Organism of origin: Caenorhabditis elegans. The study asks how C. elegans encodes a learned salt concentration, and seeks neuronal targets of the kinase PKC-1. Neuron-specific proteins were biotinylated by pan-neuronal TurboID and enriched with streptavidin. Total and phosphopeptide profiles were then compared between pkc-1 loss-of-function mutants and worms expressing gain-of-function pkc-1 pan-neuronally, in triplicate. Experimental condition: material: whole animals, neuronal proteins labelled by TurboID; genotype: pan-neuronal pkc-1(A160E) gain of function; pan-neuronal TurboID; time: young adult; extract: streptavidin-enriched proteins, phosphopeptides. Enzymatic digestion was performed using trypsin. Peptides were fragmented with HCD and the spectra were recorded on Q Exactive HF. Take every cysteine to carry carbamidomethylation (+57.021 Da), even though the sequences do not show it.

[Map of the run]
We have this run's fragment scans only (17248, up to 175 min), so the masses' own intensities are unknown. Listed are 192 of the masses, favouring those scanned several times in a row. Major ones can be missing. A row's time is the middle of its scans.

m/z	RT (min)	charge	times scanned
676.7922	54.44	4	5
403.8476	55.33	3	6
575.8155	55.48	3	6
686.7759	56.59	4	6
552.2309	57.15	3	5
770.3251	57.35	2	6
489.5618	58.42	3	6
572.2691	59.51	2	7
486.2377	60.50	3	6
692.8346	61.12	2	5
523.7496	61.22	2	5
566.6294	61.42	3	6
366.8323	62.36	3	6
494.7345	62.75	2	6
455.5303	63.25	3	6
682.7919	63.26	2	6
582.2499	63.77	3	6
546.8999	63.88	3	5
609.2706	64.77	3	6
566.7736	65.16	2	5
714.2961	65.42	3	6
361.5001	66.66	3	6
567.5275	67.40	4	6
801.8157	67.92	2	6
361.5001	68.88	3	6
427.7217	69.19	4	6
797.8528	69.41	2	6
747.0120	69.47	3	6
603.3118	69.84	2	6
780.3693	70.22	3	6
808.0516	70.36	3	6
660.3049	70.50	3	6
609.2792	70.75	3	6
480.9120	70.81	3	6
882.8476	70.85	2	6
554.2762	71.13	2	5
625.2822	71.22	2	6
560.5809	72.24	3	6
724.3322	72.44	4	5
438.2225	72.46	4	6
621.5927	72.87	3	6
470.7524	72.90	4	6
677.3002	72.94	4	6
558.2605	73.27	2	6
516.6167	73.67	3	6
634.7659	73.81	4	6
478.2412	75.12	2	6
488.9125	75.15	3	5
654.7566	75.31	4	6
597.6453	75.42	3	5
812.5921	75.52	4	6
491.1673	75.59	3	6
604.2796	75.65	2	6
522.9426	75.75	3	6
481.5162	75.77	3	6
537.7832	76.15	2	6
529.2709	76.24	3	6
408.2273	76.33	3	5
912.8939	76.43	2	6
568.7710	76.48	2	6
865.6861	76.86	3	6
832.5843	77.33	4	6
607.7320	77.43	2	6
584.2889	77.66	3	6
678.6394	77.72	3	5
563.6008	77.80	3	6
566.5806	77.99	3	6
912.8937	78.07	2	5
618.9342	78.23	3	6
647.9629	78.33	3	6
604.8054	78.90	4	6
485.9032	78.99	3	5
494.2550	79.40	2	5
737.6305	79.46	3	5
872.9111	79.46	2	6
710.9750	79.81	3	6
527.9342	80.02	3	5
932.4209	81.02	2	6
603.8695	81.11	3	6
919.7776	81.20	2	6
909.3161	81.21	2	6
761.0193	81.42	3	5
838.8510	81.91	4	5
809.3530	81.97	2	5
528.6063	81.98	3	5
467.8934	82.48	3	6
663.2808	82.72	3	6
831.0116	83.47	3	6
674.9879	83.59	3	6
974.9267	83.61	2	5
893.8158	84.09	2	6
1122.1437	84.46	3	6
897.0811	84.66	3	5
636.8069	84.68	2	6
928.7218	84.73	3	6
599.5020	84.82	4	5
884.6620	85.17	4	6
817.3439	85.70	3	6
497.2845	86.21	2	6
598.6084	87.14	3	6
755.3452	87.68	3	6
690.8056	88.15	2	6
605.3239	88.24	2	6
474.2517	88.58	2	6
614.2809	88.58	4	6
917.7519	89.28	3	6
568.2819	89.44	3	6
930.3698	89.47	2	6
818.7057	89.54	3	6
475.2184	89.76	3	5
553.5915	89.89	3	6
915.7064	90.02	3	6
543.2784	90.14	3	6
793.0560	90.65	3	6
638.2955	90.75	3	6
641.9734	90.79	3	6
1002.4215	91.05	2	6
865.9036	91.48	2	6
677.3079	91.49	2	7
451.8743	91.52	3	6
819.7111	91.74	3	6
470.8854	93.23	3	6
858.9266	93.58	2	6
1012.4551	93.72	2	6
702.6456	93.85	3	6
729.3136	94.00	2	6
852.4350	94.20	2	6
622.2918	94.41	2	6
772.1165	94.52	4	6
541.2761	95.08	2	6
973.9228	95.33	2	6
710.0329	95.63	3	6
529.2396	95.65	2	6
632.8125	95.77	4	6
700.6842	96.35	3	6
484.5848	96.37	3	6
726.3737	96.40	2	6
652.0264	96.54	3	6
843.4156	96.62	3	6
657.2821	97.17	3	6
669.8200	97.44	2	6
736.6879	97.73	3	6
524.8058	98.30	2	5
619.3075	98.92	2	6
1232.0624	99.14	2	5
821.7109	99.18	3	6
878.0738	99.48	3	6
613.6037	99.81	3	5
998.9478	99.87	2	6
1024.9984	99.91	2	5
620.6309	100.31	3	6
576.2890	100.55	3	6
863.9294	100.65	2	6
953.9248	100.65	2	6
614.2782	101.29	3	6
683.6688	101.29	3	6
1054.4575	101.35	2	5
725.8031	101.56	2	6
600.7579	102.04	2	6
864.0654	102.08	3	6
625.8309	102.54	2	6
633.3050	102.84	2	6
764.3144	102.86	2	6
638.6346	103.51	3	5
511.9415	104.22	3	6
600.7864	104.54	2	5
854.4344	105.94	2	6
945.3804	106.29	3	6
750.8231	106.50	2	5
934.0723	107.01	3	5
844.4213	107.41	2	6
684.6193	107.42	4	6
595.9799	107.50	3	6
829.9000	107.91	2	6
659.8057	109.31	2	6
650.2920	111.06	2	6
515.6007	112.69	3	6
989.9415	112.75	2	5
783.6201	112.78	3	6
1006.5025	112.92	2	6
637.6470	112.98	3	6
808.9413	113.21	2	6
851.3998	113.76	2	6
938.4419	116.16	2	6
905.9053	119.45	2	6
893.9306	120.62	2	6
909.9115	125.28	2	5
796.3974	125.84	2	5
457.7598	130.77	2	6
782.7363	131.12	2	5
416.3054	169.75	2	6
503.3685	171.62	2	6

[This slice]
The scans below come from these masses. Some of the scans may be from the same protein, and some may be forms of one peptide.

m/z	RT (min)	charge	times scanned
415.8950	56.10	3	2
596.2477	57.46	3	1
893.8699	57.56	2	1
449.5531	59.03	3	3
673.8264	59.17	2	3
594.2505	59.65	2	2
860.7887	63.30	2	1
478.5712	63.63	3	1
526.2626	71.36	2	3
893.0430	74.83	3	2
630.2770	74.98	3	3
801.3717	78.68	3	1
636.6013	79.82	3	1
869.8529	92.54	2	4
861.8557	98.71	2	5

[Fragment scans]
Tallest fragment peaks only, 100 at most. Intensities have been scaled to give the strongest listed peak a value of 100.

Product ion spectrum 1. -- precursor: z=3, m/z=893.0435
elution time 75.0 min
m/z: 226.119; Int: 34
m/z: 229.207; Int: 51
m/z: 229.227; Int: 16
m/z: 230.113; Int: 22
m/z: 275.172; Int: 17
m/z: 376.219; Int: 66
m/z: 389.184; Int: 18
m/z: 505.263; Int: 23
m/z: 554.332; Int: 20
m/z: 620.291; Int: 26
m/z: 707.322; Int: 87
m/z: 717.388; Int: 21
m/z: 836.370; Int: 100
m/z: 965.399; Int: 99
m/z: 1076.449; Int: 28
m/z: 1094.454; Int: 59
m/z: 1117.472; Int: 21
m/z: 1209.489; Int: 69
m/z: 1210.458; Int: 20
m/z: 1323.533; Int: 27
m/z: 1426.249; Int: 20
Matched peaks: 275.172 = y2 +QK | 376.219 = y3 +T | 505.263 = y4 +E | 620.291 = y5 +D | 707.322 = y6 +S | 836.370 = y7 +E | 965.399 = y8 +E | 1094.454 = y9 +E | 1209.489 = y10 +D | 1323.533 = y11 +N | 554.332 = b5 | 717.388 = b6 +Y | 1076.449 = y9-H2O | 226.119 = int PQ | 230.113 = int TQ | 389.184 = int PQY
Matches:
1) SLKPQYS[Phospho]LENNNDEEESDETQK (0.98)
From: C2 domain-containing protein (mctp-1, E9P851)

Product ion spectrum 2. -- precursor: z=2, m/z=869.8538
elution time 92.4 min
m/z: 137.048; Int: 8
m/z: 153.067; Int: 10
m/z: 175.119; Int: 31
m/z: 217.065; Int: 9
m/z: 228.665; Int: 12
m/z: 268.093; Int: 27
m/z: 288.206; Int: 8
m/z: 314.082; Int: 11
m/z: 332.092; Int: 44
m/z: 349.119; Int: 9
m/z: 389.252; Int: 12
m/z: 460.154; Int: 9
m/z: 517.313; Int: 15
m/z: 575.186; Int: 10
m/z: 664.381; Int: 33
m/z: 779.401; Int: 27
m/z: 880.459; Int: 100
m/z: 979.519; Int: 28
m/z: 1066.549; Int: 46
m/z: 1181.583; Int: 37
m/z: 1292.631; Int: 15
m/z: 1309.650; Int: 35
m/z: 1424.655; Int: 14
Matched peaks: 175.119 = y1 +R | 288.206 = y2 +I | 389.252 = y3 +T | 517.313 = y4 +Q | 664.381 = y5 +F | 779.401 = y6 +D | 880.459 = y7 +T | 979.519 = y8 +V | 1066.549 = y9 +S | 1181.583 = y10 +D | 1309.650 = y11 +Q | 1424.655 = y12 +D | 1292.631 = y11-NH3 | 217.065 = b2-H3PO4 | 332.092 = b3-H3PO4 | 460.154 = b4-H3PO4 | 575.186 = b5-H3PO4
Matches:
1) S[Phospho]M[Oxidation]DQDSVTDFQTIR (0.99)
From: Patronin (microtubule-binding protein) homolog (ptrn-1, U4PAZ9)

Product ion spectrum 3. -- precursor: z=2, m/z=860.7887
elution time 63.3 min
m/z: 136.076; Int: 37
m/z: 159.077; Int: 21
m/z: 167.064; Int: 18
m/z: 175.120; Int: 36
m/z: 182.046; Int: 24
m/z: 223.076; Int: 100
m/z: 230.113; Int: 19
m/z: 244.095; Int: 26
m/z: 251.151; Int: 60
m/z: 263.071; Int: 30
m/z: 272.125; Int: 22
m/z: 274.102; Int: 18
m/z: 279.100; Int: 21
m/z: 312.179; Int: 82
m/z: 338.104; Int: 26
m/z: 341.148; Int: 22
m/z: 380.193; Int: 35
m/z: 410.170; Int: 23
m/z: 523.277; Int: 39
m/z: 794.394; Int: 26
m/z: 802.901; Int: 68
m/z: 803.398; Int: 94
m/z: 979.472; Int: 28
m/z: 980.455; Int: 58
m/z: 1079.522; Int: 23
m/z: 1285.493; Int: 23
Matched peaks: 223.076 = y2 +M[Oxidation]G | 338.104 = y3 +D | 251.151 = b2 +IH | 380.193 = b3 +E | 159.077 = y2-CH4SO | 274.102 = y3-CH4SO | 1285.493 = b11-H3PO4 | 136.076 = Y immonium
Matches:
1) IHEAS[Phospho]EDNEDYDM[Oxidation]G (0.80)
2) IHEASEDNEDY[Phospho]DM[Oxidation]G (0.05)
Same sequence; the site is what is uncertain.
From: Serine/threonine-protein kinase akt-1 (akt-1, Q17941)

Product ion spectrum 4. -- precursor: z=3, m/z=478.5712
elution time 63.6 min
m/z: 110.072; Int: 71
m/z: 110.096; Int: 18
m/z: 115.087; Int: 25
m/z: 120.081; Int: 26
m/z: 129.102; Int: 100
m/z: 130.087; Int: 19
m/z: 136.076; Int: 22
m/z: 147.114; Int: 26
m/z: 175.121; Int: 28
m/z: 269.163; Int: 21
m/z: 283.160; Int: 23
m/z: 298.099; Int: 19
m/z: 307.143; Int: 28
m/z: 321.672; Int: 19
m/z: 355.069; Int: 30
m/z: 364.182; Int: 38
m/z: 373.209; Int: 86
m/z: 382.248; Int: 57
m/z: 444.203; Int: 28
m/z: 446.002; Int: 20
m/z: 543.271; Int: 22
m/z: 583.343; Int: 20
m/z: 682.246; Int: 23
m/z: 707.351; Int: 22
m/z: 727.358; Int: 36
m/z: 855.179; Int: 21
Matched peaks: 147.114 = y1 +K | 307.143 = y2 +C | 444.203 = y3 +H | 543.271 = y4 +V | 727.358 = y6 +PS | 364.182 = y6^2 | 707.351 = b6 | 129.102 = y1-H2O | 130.087 = y1-NH3 | 269.163 = b3-H3PO4 | 382.248 = b4-H3PO4 | 298.099 = int HC | 110.072 = H immonium
Matches:
1) KAS[Phospho]IINPSVHCK (0.99)
From: mRNA stability protein (ensa-1, Q9XU56)

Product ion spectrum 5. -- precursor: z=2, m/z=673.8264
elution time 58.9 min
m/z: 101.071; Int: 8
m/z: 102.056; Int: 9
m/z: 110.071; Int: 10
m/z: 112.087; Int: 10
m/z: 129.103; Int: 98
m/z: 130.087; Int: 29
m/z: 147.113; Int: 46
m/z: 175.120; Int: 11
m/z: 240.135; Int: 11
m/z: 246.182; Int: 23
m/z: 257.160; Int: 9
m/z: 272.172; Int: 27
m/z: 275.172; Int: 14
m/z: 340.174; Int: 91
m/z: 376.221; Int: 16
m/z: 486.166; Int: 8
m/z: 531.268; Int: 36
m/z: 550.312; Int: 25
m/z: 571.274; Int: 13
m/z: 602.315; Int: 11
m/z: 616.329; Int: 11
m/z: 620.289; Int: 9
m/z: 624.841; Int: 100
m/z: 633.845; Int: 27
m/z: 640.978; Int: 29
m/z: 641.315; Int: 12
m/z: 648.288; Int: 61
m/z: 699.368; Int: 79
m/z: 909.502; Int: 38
Matched peaks: 147.113 = y1 +K | 275.172 = y2 +Q | 376.221 = y3 +T | 602.315 = y5 +PE | 699.368 = y6 +P | 909.502 = y8 +PL | 648.288 = b5 | 129.103 = y1-H2O | 130.087 = y1-NH3 | 257.160 = y2-H2O | 340.174 = b3-H3PO4 | 550.312 = b5-H3PO4 | 620.289 = a5 | 624.841 = precursor-H3PO4^2 | 101.071 = Q immonium | 102.056 = E immonium | 112.087 = R-NH3 immonium
Matches:
1) RNS[Phospho]PLPPETQK (0.99)
From: Protein CLASP-3 (cls-3, Q03609)

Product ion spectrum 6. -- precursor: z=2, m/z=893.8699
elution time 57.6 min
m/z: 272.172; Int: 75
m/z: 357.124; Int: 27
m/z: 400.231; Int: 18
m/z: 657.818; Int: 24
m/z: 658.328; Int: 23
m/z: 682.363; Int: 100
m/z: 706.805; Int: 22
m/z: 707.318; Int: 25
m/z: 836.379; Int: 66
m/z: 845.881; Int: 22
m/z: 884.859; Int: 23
Matched peaks: 272.172 = y2 +PR | 400.231 = y3 +Q | 682.363 = y6 +PNA | 706.805 = y13^2 | 657.818 = y13-H3PO4^2 | 357.124 = b3-H2O | 884.859 = precursor-H2O^2
Matches:
1) QMDPSGGQHS[Phospho]PNAQPR (0.85)
From: DAF-15 (daf-15, Q68TI8)

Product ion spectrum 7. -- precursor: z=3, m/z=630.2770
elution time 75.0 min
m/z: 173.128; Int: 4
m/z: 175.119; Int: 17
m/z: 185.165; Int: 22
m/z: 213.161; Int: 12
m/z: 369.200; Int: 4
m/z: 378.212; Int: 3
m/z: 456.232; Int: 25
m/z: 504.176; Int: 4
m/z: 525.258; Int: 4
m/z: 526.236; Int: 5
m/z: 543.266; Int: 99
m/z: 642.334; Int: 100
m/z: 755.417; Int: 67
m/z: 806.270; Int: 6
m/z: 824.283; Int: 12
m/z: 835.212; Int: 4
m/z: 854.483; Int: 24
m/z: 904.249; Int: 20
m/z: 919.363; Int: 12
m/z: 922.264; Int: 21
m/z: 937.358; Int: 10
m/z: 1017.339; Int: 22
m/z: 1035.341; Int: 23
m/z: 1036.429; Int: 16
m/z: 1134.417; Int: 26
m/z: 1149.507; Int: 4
Matched peaks: 175.119 = y1 +R | 369.200 = y3 +GH | 456.232 = y4 +S | 543.266 = y5 +S | 642.334 = y6 +V | 755.417 = y7 +I | 378.212 = y7^2 | 854.483 = y8 +V | 922.264 = b8 | 1035.341 = b9 +I | 1134.417 = b10 +V | 525.258 = y5-H2O | 526.236 = y5-NH3 | 824.283 = b8-H3PO4 | 904.249 = b8-H2O | 937.358 = b9-H3PO4 | 1017.339 = b9-H2O | 1036.429 = b10-H3PO4 | 1149.507 = b11-H3PO4 | 185.165 = int IV-CO | 213.161 = int IV
Matches:
1) GNS[Phospho]HEDDSIVIVSSGHR (0.98)
From: PIPK domain-containing protein (ppk-1, O01759)

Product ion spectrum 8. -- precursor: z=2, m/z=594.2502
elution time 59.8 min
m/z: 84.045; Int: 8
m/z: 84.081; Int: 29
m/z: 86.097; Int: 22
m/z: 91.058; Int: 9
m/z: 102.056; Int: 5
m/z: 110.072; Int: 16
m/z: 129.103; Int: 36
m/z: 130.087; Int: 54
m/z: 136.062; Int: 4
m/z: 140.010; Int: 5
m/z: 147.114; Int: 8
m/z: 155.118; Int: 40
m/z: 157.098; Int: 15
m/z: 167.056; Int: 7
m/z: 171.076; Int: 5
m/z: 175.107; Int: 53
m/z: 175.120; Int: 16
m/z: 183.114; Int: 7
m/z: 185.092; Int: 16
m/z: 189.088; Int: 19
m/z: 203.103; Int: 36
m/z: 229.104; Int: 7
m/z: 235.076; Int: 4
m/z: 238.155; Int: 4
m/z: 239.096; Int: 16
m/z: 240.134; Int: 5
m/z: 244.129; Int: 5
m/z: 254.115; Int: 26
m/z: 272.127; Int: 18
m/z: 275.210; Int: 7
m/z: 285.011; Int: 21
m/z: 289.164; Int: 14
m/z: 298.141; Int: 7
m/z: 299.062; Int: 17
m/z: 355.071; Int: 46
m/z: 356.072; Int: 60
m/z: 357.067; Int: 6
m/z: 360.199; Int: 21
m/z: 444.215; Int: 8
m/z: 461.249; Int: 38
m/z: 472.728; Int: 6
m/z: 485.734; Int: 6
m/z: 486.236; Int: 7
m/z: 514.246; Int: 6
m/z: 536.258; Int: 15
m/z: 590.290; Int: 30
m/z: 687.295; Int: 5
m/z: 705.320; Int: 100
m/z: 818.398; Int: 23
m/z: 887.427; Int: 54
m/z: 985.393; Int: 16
Matched peaks: 175.120 = y1 +R | 289.164 = y2 +N | 360.199 = y3 +A | 461.249 = y4 +T | 590.290 = y5 +E | 705.320 = y6 +D | 818.398 = y7 +I | 985.393 = y8 +S[Phospho] | 203.103 = b2 +TT | 444.215 = y4-NH3 | 687.295 = y6-H2O | 887.427 = y8-H3PO4 | 185.092 = b2-H2O | 272.127 = b3-H3PO4 | 175.107 = a2 | 84.045 = E-H2O immonium | 86.097 = L/I immonium | 102.056 = E immonium
Matches:
1) TTS[Phospho]IDETANR (0.99)
From: Protein kinase domain-containing protein (ttbk-7, Q22033)

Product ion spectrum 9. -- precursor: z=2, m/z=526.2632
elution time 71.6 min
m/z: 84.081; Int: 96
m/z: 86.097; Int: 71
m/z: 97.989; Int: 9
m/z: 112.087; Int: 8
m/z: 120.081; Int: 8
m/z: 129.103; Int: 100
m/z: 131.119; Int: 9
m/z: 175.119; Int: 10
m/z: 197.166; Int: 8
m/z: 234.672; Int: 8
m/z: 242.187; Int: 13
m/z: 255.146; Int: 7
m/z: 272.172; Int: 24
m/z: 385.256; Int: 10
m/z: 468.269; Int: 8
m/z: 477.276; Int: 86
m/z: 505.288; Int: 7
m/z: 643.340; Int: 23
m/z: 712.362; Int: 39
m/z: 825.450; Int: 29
Matched peaks: 175.119 = y1 +R | 272.172 = y2 +P | 385.256 = y3 +L | 643.340 = y5 +EE | 242.187 = b2 +KI | 255.146 = y2-NH3 | 712.362 = y6-H3PO4 | 825.450 = y7-H3PO4 | 477.276 = precursor-H3PO4^2 | 84.081 = K-NH3 immonium | 86.097 = L/I immonium | 112.087 = R-NH3 immonium
Matches:
1) KIS[Phospho]EELPR (0.99)
From: G-protein coupled receptors family 1 profile domain-containing protein (octr-1, Q7JP61)

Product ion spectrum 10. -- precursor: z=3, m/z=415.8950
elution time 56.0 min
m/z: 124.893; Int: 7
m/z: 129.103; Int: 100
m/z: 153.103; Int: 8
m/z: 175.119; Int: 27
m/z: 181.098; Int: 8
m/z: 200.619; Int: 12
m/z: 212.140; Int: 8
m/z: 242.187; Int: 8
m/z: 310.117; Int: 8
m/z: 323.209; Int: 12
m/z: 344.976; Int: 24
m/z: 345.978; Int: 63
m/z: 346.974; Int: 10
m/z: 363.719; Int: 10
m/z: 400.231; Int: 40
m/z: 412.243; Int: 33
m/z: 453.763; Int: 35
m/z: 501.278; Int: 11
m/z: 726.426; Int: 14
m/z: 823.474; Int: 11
Matched peaks: 175.119 = y1 +R | 400.231 = y3 +PQ | 200.619 = y3^2 | 501.278 = y4 +T | 726.426 = y6 +PK | 363.719 = y6^2 | 823.474 = y7 +P | 412.243 = y7^2 | 242.187 = b2 +LK | 453.763 = y8-H3PO4^2 | 310.117 = int KT[Phospho] | 323.209 = int PPK
Matches:
1) LKT[Phospho]PPKTPQR (0.99)
From: Tyrosine-protein phosphatase 1 (ptp-1, P28191)

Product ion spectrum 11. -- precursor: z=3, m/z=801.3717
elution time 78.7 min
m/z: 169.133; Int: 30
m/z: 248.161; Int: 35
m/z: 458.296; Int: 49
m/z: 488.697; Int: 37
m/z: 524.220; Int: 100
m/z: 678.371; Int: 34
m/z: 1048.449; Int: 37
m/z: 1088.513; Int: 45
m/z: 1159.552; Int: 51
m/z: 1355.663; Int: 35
Matched peaks: 248.161 = y2 +TK | 458.296 = y4 +PL | 1088.513 = y10 | 1159.552 = y11 +A | 1355.663 = y13 +PV | 488.697 = b8^2 | 524.220 = b9^2 +A
Matches:
1) RVSS[Phospho]AHEEAPVADAEEDAPLTK (0.50)
2) RVS[Phospho]SAHEEAPVADAEEDAPLTK (0.40)
Same sequence; the site is what is uncertain.
From: Uncharacterized protein T28D9.1 (T28D9.1, Q10020)

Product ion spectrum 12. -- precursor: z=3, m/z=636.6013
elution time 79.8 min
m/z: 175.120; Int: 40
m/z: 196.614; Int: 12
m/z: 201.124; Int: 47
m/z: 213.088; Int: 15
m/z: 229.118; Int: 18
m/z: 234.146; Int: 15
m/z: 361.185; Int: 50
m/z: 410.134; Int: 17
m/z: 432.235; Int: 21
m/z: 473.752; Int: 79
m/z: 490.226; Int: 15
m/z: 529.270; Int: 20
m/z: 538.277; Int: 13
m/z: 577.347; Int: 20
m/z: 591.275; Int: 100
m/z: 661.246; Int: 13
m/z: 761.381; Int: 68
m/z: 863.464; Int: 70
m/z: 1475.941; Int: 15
Matched peaks: 175.120 = y1 +R | 361.185 = y3 +GE | 490.226 = y4 +E | 591.275 = y5 +T | 761.381 = y7 +GL
Matches:
1) TKS[Phospho]FTEDEEGLTEGER (0.40)
2) T[Phospho]KSFTEDEEGLTEGER (0.25)
3) TKSFT[Phospho]EDEEGLTEGER (0.20)
Same sequence; the site is what is uncertain.
From: TropoNin T (tnt-3, A0A4V6M4Y3)

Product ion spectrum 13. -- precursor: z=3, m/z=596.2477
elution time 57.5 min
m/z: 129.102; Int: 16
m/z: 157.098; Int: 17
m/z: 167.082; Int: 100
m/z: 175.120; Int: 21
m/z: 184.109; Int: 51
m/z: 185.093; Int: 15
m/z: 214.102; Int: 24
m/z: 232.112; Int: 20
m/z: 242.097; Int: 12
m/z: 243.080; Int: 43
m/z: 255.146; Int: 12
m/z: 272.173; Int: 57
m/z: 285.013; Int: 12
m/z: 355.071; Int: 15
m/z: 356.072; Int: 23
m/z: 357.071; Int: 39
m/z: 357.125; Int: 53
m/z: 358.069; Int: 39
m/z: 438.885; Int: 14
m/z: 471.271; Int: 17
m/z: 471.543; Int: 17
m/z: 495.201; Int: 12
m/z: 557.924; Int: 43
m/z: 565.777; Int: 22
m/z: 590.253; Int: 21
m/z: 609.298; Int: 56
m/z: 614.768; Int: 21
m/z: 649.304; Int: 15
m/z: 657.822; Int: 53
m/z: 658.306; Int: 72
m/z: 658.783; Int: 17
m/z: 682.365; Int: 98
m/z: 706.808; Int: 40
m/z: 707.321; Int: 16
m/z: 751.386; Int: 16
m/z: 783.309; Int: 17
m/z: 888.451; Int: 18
Same neutral mass as scan 6, in a different charge state and at about the same time. Recurring here: that scan's y2, y6 and y13^2.
Matched peaks: 175.120 = y1 +R | 272.173 = y2 +P | 471.271 = y4 +AQ | 682.365 = y6 +PN | 614.768 = y11^2 | 706.808 = y13^2 +PS | 471.543 = y13^3 | 255.146 = y2-NH3 | 751.386 = y7-H3PO4 | 888.451 = y8-H3PO4 | 565.777 = y11-H3PO4^2 | 609.298 = y12-H3PO4^2 | 657.822 = y13-H3PO4^2 | 242.097 = b2-H2O | 243.080 = b2-NH3 | 357.125 = b3-H2O | 783.309 = b8-H2O | 232.112 = a2 | 590.253 = precursor-H2O^3 | 157.098 = int PS-CO | 167.082 = int PS-H2O | 185.093 = int PS
Matches:
1) QMDPSGGQHS[Phospho]PNAQPR (0.99)
From: DAF-15 (daf-15, Q68TI8)

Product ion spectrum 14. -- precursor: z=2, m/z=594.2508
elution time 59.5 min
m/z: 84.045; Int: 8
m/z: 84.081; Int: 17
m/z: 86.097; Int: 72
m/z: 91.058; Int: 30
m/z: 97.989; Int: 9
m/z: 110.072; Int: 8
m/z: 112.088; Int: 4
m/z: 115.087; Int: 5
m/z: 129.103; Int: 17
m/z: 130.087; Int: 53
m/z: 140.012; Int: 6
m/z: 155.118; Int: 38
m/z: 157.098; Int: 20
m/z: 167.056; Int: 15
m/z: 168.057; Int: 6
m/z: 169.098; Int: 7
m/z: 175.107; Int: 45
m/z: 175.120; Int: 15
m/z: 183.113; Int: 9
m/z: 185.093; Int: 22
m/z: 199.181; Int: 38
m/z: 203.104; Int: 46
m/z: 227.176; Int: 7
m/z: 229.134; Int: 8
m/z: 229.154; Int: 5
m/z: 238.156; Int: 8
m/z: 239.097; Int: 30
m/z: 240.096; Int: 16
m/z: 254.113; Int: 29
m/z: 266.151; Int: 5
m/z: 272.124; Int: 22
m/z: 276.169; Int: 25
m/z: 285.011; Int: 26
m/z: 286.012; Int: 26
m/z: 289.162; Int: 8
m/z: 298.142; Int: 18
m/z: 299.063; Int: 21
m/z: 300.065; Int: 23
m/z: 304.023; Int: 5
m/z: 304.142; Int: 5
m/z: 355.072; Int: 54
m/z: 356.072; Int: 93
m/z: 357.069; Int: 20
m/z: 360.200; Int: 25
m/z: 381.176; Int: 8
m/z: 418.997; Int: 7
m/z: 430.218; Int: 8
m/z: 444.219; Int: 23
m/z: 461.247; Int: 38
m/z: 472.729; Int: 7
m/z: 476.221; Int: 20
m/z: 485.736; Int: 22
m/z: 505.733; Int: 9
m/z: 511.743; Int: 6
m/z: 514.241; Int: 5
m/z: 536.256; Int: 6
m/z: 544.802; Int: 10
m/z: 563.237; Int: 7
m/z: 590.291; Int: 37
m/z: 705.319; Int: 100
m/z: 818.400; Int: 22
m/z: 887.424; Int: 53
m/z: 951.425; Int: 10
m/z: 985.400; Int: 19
Same precursor as scan 8 and at about the same time. Shared peaks include that scan's y1, y2, y3, y4, y5, y6, y7 and y8.
Matched peaks: 175.120 = y1 +R | 289.162 = y2 +N | 360.200 = y3 +A | 461.247 = y4 +T | 590.291 = y5 +E | 705.319 = y6 +D | 818.400 = y7 +I | 985.400 = y8 +S[Phospho] | 203.104 = b2 +TT | 444.219 = y4-NH3 | 887.424 = y8-H3PO4 | 185.093 = b2-H2O | 272.124 = b3-H3PO4 | 175.107 = a2 | 84.045 = E-H2O immonium | 86.097 = L/I immonium | 112.088 = R-NH3 immonium
Matches:
1) TTS[Phospho]IDETANR (0.99)
From: Protein kinase domain-containing protein (ttbk-7, Q22033)

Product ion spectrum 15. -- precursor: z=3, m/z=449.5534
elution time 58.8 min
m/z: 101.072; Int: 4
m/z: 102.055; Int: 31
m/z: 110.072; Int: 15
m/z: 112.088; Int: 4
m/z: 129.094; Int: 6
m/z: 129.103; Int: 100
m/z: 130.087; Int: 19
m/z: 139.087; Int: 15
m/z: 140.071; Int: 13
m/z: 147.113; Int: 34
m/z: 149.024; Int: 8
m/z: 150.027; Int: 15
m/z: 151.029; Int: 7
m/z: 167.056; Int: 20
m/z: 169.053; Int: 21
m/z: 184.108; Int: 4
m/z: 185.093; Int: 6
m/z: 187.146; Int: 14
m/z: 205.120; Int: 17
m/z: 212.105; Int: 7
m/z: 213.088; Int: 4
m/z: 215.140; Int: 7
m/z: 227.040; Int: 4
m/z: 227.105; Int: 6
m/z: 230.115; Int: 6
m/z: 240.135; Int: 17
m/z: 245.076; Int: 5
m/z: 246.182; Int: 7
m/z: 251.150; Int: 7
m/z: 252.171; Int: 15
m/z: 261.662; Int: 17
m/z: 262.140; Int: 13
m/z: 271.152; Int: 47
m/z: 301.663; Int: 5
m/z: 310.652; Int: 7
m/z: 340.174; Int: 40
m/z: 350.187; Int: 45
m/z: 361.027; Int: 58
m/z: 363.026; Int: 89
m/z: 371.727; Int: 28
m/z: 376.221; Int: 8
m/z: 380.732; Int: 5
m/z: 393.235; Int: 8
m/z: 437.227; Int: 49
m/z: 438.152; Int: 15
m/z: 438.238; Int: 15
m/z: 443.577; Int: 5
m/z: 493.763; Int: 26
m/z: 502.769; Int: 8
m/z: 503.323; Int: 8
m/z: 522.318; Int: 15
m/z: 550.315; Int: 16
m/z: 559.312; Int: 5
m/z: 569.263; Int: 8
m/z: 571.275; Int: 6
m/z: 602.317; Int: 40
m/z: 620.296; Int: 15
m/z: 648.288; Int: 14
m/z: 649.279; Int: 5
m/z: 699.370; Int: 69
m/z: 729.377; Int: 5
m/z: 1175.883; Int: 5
The same neutral mass as scan 5, at another charge and at about the same time. The peaks in common include that scan's b5, y1, y3, y5 and y6.
Matched peaks: 147.113 = y1 +K | 376.221 = y3 +TQ | 602.317 = y5 +PE | 301.663 = y5^2 | 699.370 = y6 +P | 350.187 = y6^2 | 271.152 = b2 +RN | 438.152 = b3 +S[Phospho] | 648.288 = b5 +PL | 129.103 = y1-H2O | 130.087 = y1-NH3 | 340.174 = b3-H3PO4 | 437.227 = b4-H3PO4 | 550.315 = b5-H3PO4 | 620.296 = a5 | 101.072 = Q immonium | 102.055 = E immonium | 112.088 = R-NH3 immonium
Matches:
1) RNS[Phospho]PLPPETQK (0.99)
From: Protein CLASP-3 (cls-3, Q03609)

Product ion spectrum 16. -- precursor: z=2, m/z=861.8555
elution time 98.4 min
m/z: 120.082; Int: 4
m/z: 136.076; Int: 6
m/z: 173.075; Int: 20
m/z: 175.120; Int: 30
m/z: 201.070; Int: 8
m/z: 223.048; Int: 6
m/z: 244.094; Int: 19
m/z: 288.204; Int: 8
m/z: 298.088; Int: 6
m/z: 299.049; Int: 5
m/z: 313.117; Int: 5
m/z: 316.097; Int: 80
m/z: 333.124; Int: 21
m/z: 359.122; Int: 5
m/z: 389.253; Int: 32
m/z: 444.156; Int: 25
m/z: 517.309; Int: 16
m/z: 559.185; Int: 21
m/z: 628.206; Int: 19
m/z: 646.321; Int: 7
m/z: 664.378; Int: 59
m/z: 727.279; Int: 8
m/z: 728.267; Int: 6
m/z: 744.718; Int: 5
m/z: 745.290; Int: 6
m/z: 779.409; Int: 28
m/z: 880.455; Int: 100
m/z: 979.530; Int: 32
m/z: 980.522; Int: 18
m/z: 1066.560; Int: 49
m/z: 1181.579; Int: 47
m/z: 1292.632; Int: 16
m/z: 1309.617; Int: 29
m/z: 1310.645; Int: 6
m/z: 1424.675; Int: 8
Relative to scan 2, the neutral mass is about 16.00 Da lighter. Shared peaks include that scan's y4, y5, y6, y7, y8, y9, y10 and y12.
Matched peaks: 175.120 = y1 +R | 288.204 = y2 +I | 389.253 = y3 +T | 517.309 = y4 +Q | 664.378 = y5 +F | 779.409 = y6 +D | 880.455 = y7 +T | 979.530 = y8 +V | 1066.560 = y9 +S | 1181.579 = y10 +D | 1424.675 = y12 +DQ | 299.049 = b2 +S[Phospho]M | 1292.632 = y11-NH3 | 646.321 = y11-H2O^2 | 201.070 = b2-H3PO4 | 316.097 = b3-H3PO4 | 444.156 = b4-H3PO4 | 559.185 = b5-H3PO4 | 745.290 = b7-H3PO4 | 244.094 = int DQ | 359.122 = int DQD | 120.082 = F immonium
Matches:
1) S[Phospho]MDQDSVTDFQTIR (0.99)
From: Patronin (microtubule-binding protein) homolog (ptrn-1, U4PAZ9)

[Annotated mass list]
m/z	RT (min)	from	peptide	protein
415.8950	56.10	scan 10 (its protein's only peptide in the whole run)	LKT[Phospho]PPKTPQR	ptp-1 (rests on one peptide)
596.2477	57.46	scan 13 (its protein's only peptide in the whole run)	QMDPSGGQHS[Phospho]PNAQPR	daf-15 (rests on one peptide)
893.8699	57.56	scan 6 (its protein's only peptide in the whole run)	QMDPSGGQHS[Phospho]PNAQPR	daf-15 (rests on one peptide)
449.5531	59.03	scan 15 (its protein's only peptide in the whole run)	RNS[Phospho]PLPPETQK	cls-3 (rests on one peptide)
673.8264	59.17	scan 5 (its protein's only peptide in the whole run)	RNS[Phospho]PLPPETQK	cls-3 (rests on one peptide)
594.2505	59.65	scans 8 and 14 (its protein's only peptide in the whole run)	TTS[Phospho]IDETANR	ttbk-7 (rests on one peptide)
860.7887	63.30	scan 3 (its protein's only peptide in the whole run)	IHEAS[Phospho]EDNEDYDM[Oxidation]G (site uncertain)	akt-1 (rests on one peptide)
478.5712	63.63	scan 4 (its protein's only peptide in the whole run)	KAS[Phospho]IINPSVHCK	ensa-1 (rests on one peptide)
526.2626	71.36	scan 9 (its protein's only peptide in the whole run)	KIS[Phospho]EELPR	octr-1 (rests on one peptide)
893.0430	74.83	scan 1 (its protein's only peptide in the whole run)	SLKPQYS[Phospho]LENNNDEEESDETQK	mctp-1 (rests on one peptide)
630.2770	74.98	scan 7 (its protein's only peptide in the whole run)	GNS[Phospho]HEDDSIVIVSSGHR	ppk-1 (rests on one peptide)
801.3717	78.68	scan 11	RVSS[Phospho]AHEEAPVADAEEDAPLTK (site uncertain)	T28D9.1
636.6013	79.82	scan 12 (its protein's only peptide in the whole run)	TKS[Phospho]FTEDEEGLTEGER (site uncertain)	tnt-3 (rests on one peptide)
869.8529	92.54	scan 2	S[Phospho]M[Oxidation]DQDSVTDFQTIR	ptrn-1
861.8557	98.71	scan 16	S[Phospho]MDQDSVTDFQTIR	ptrn-1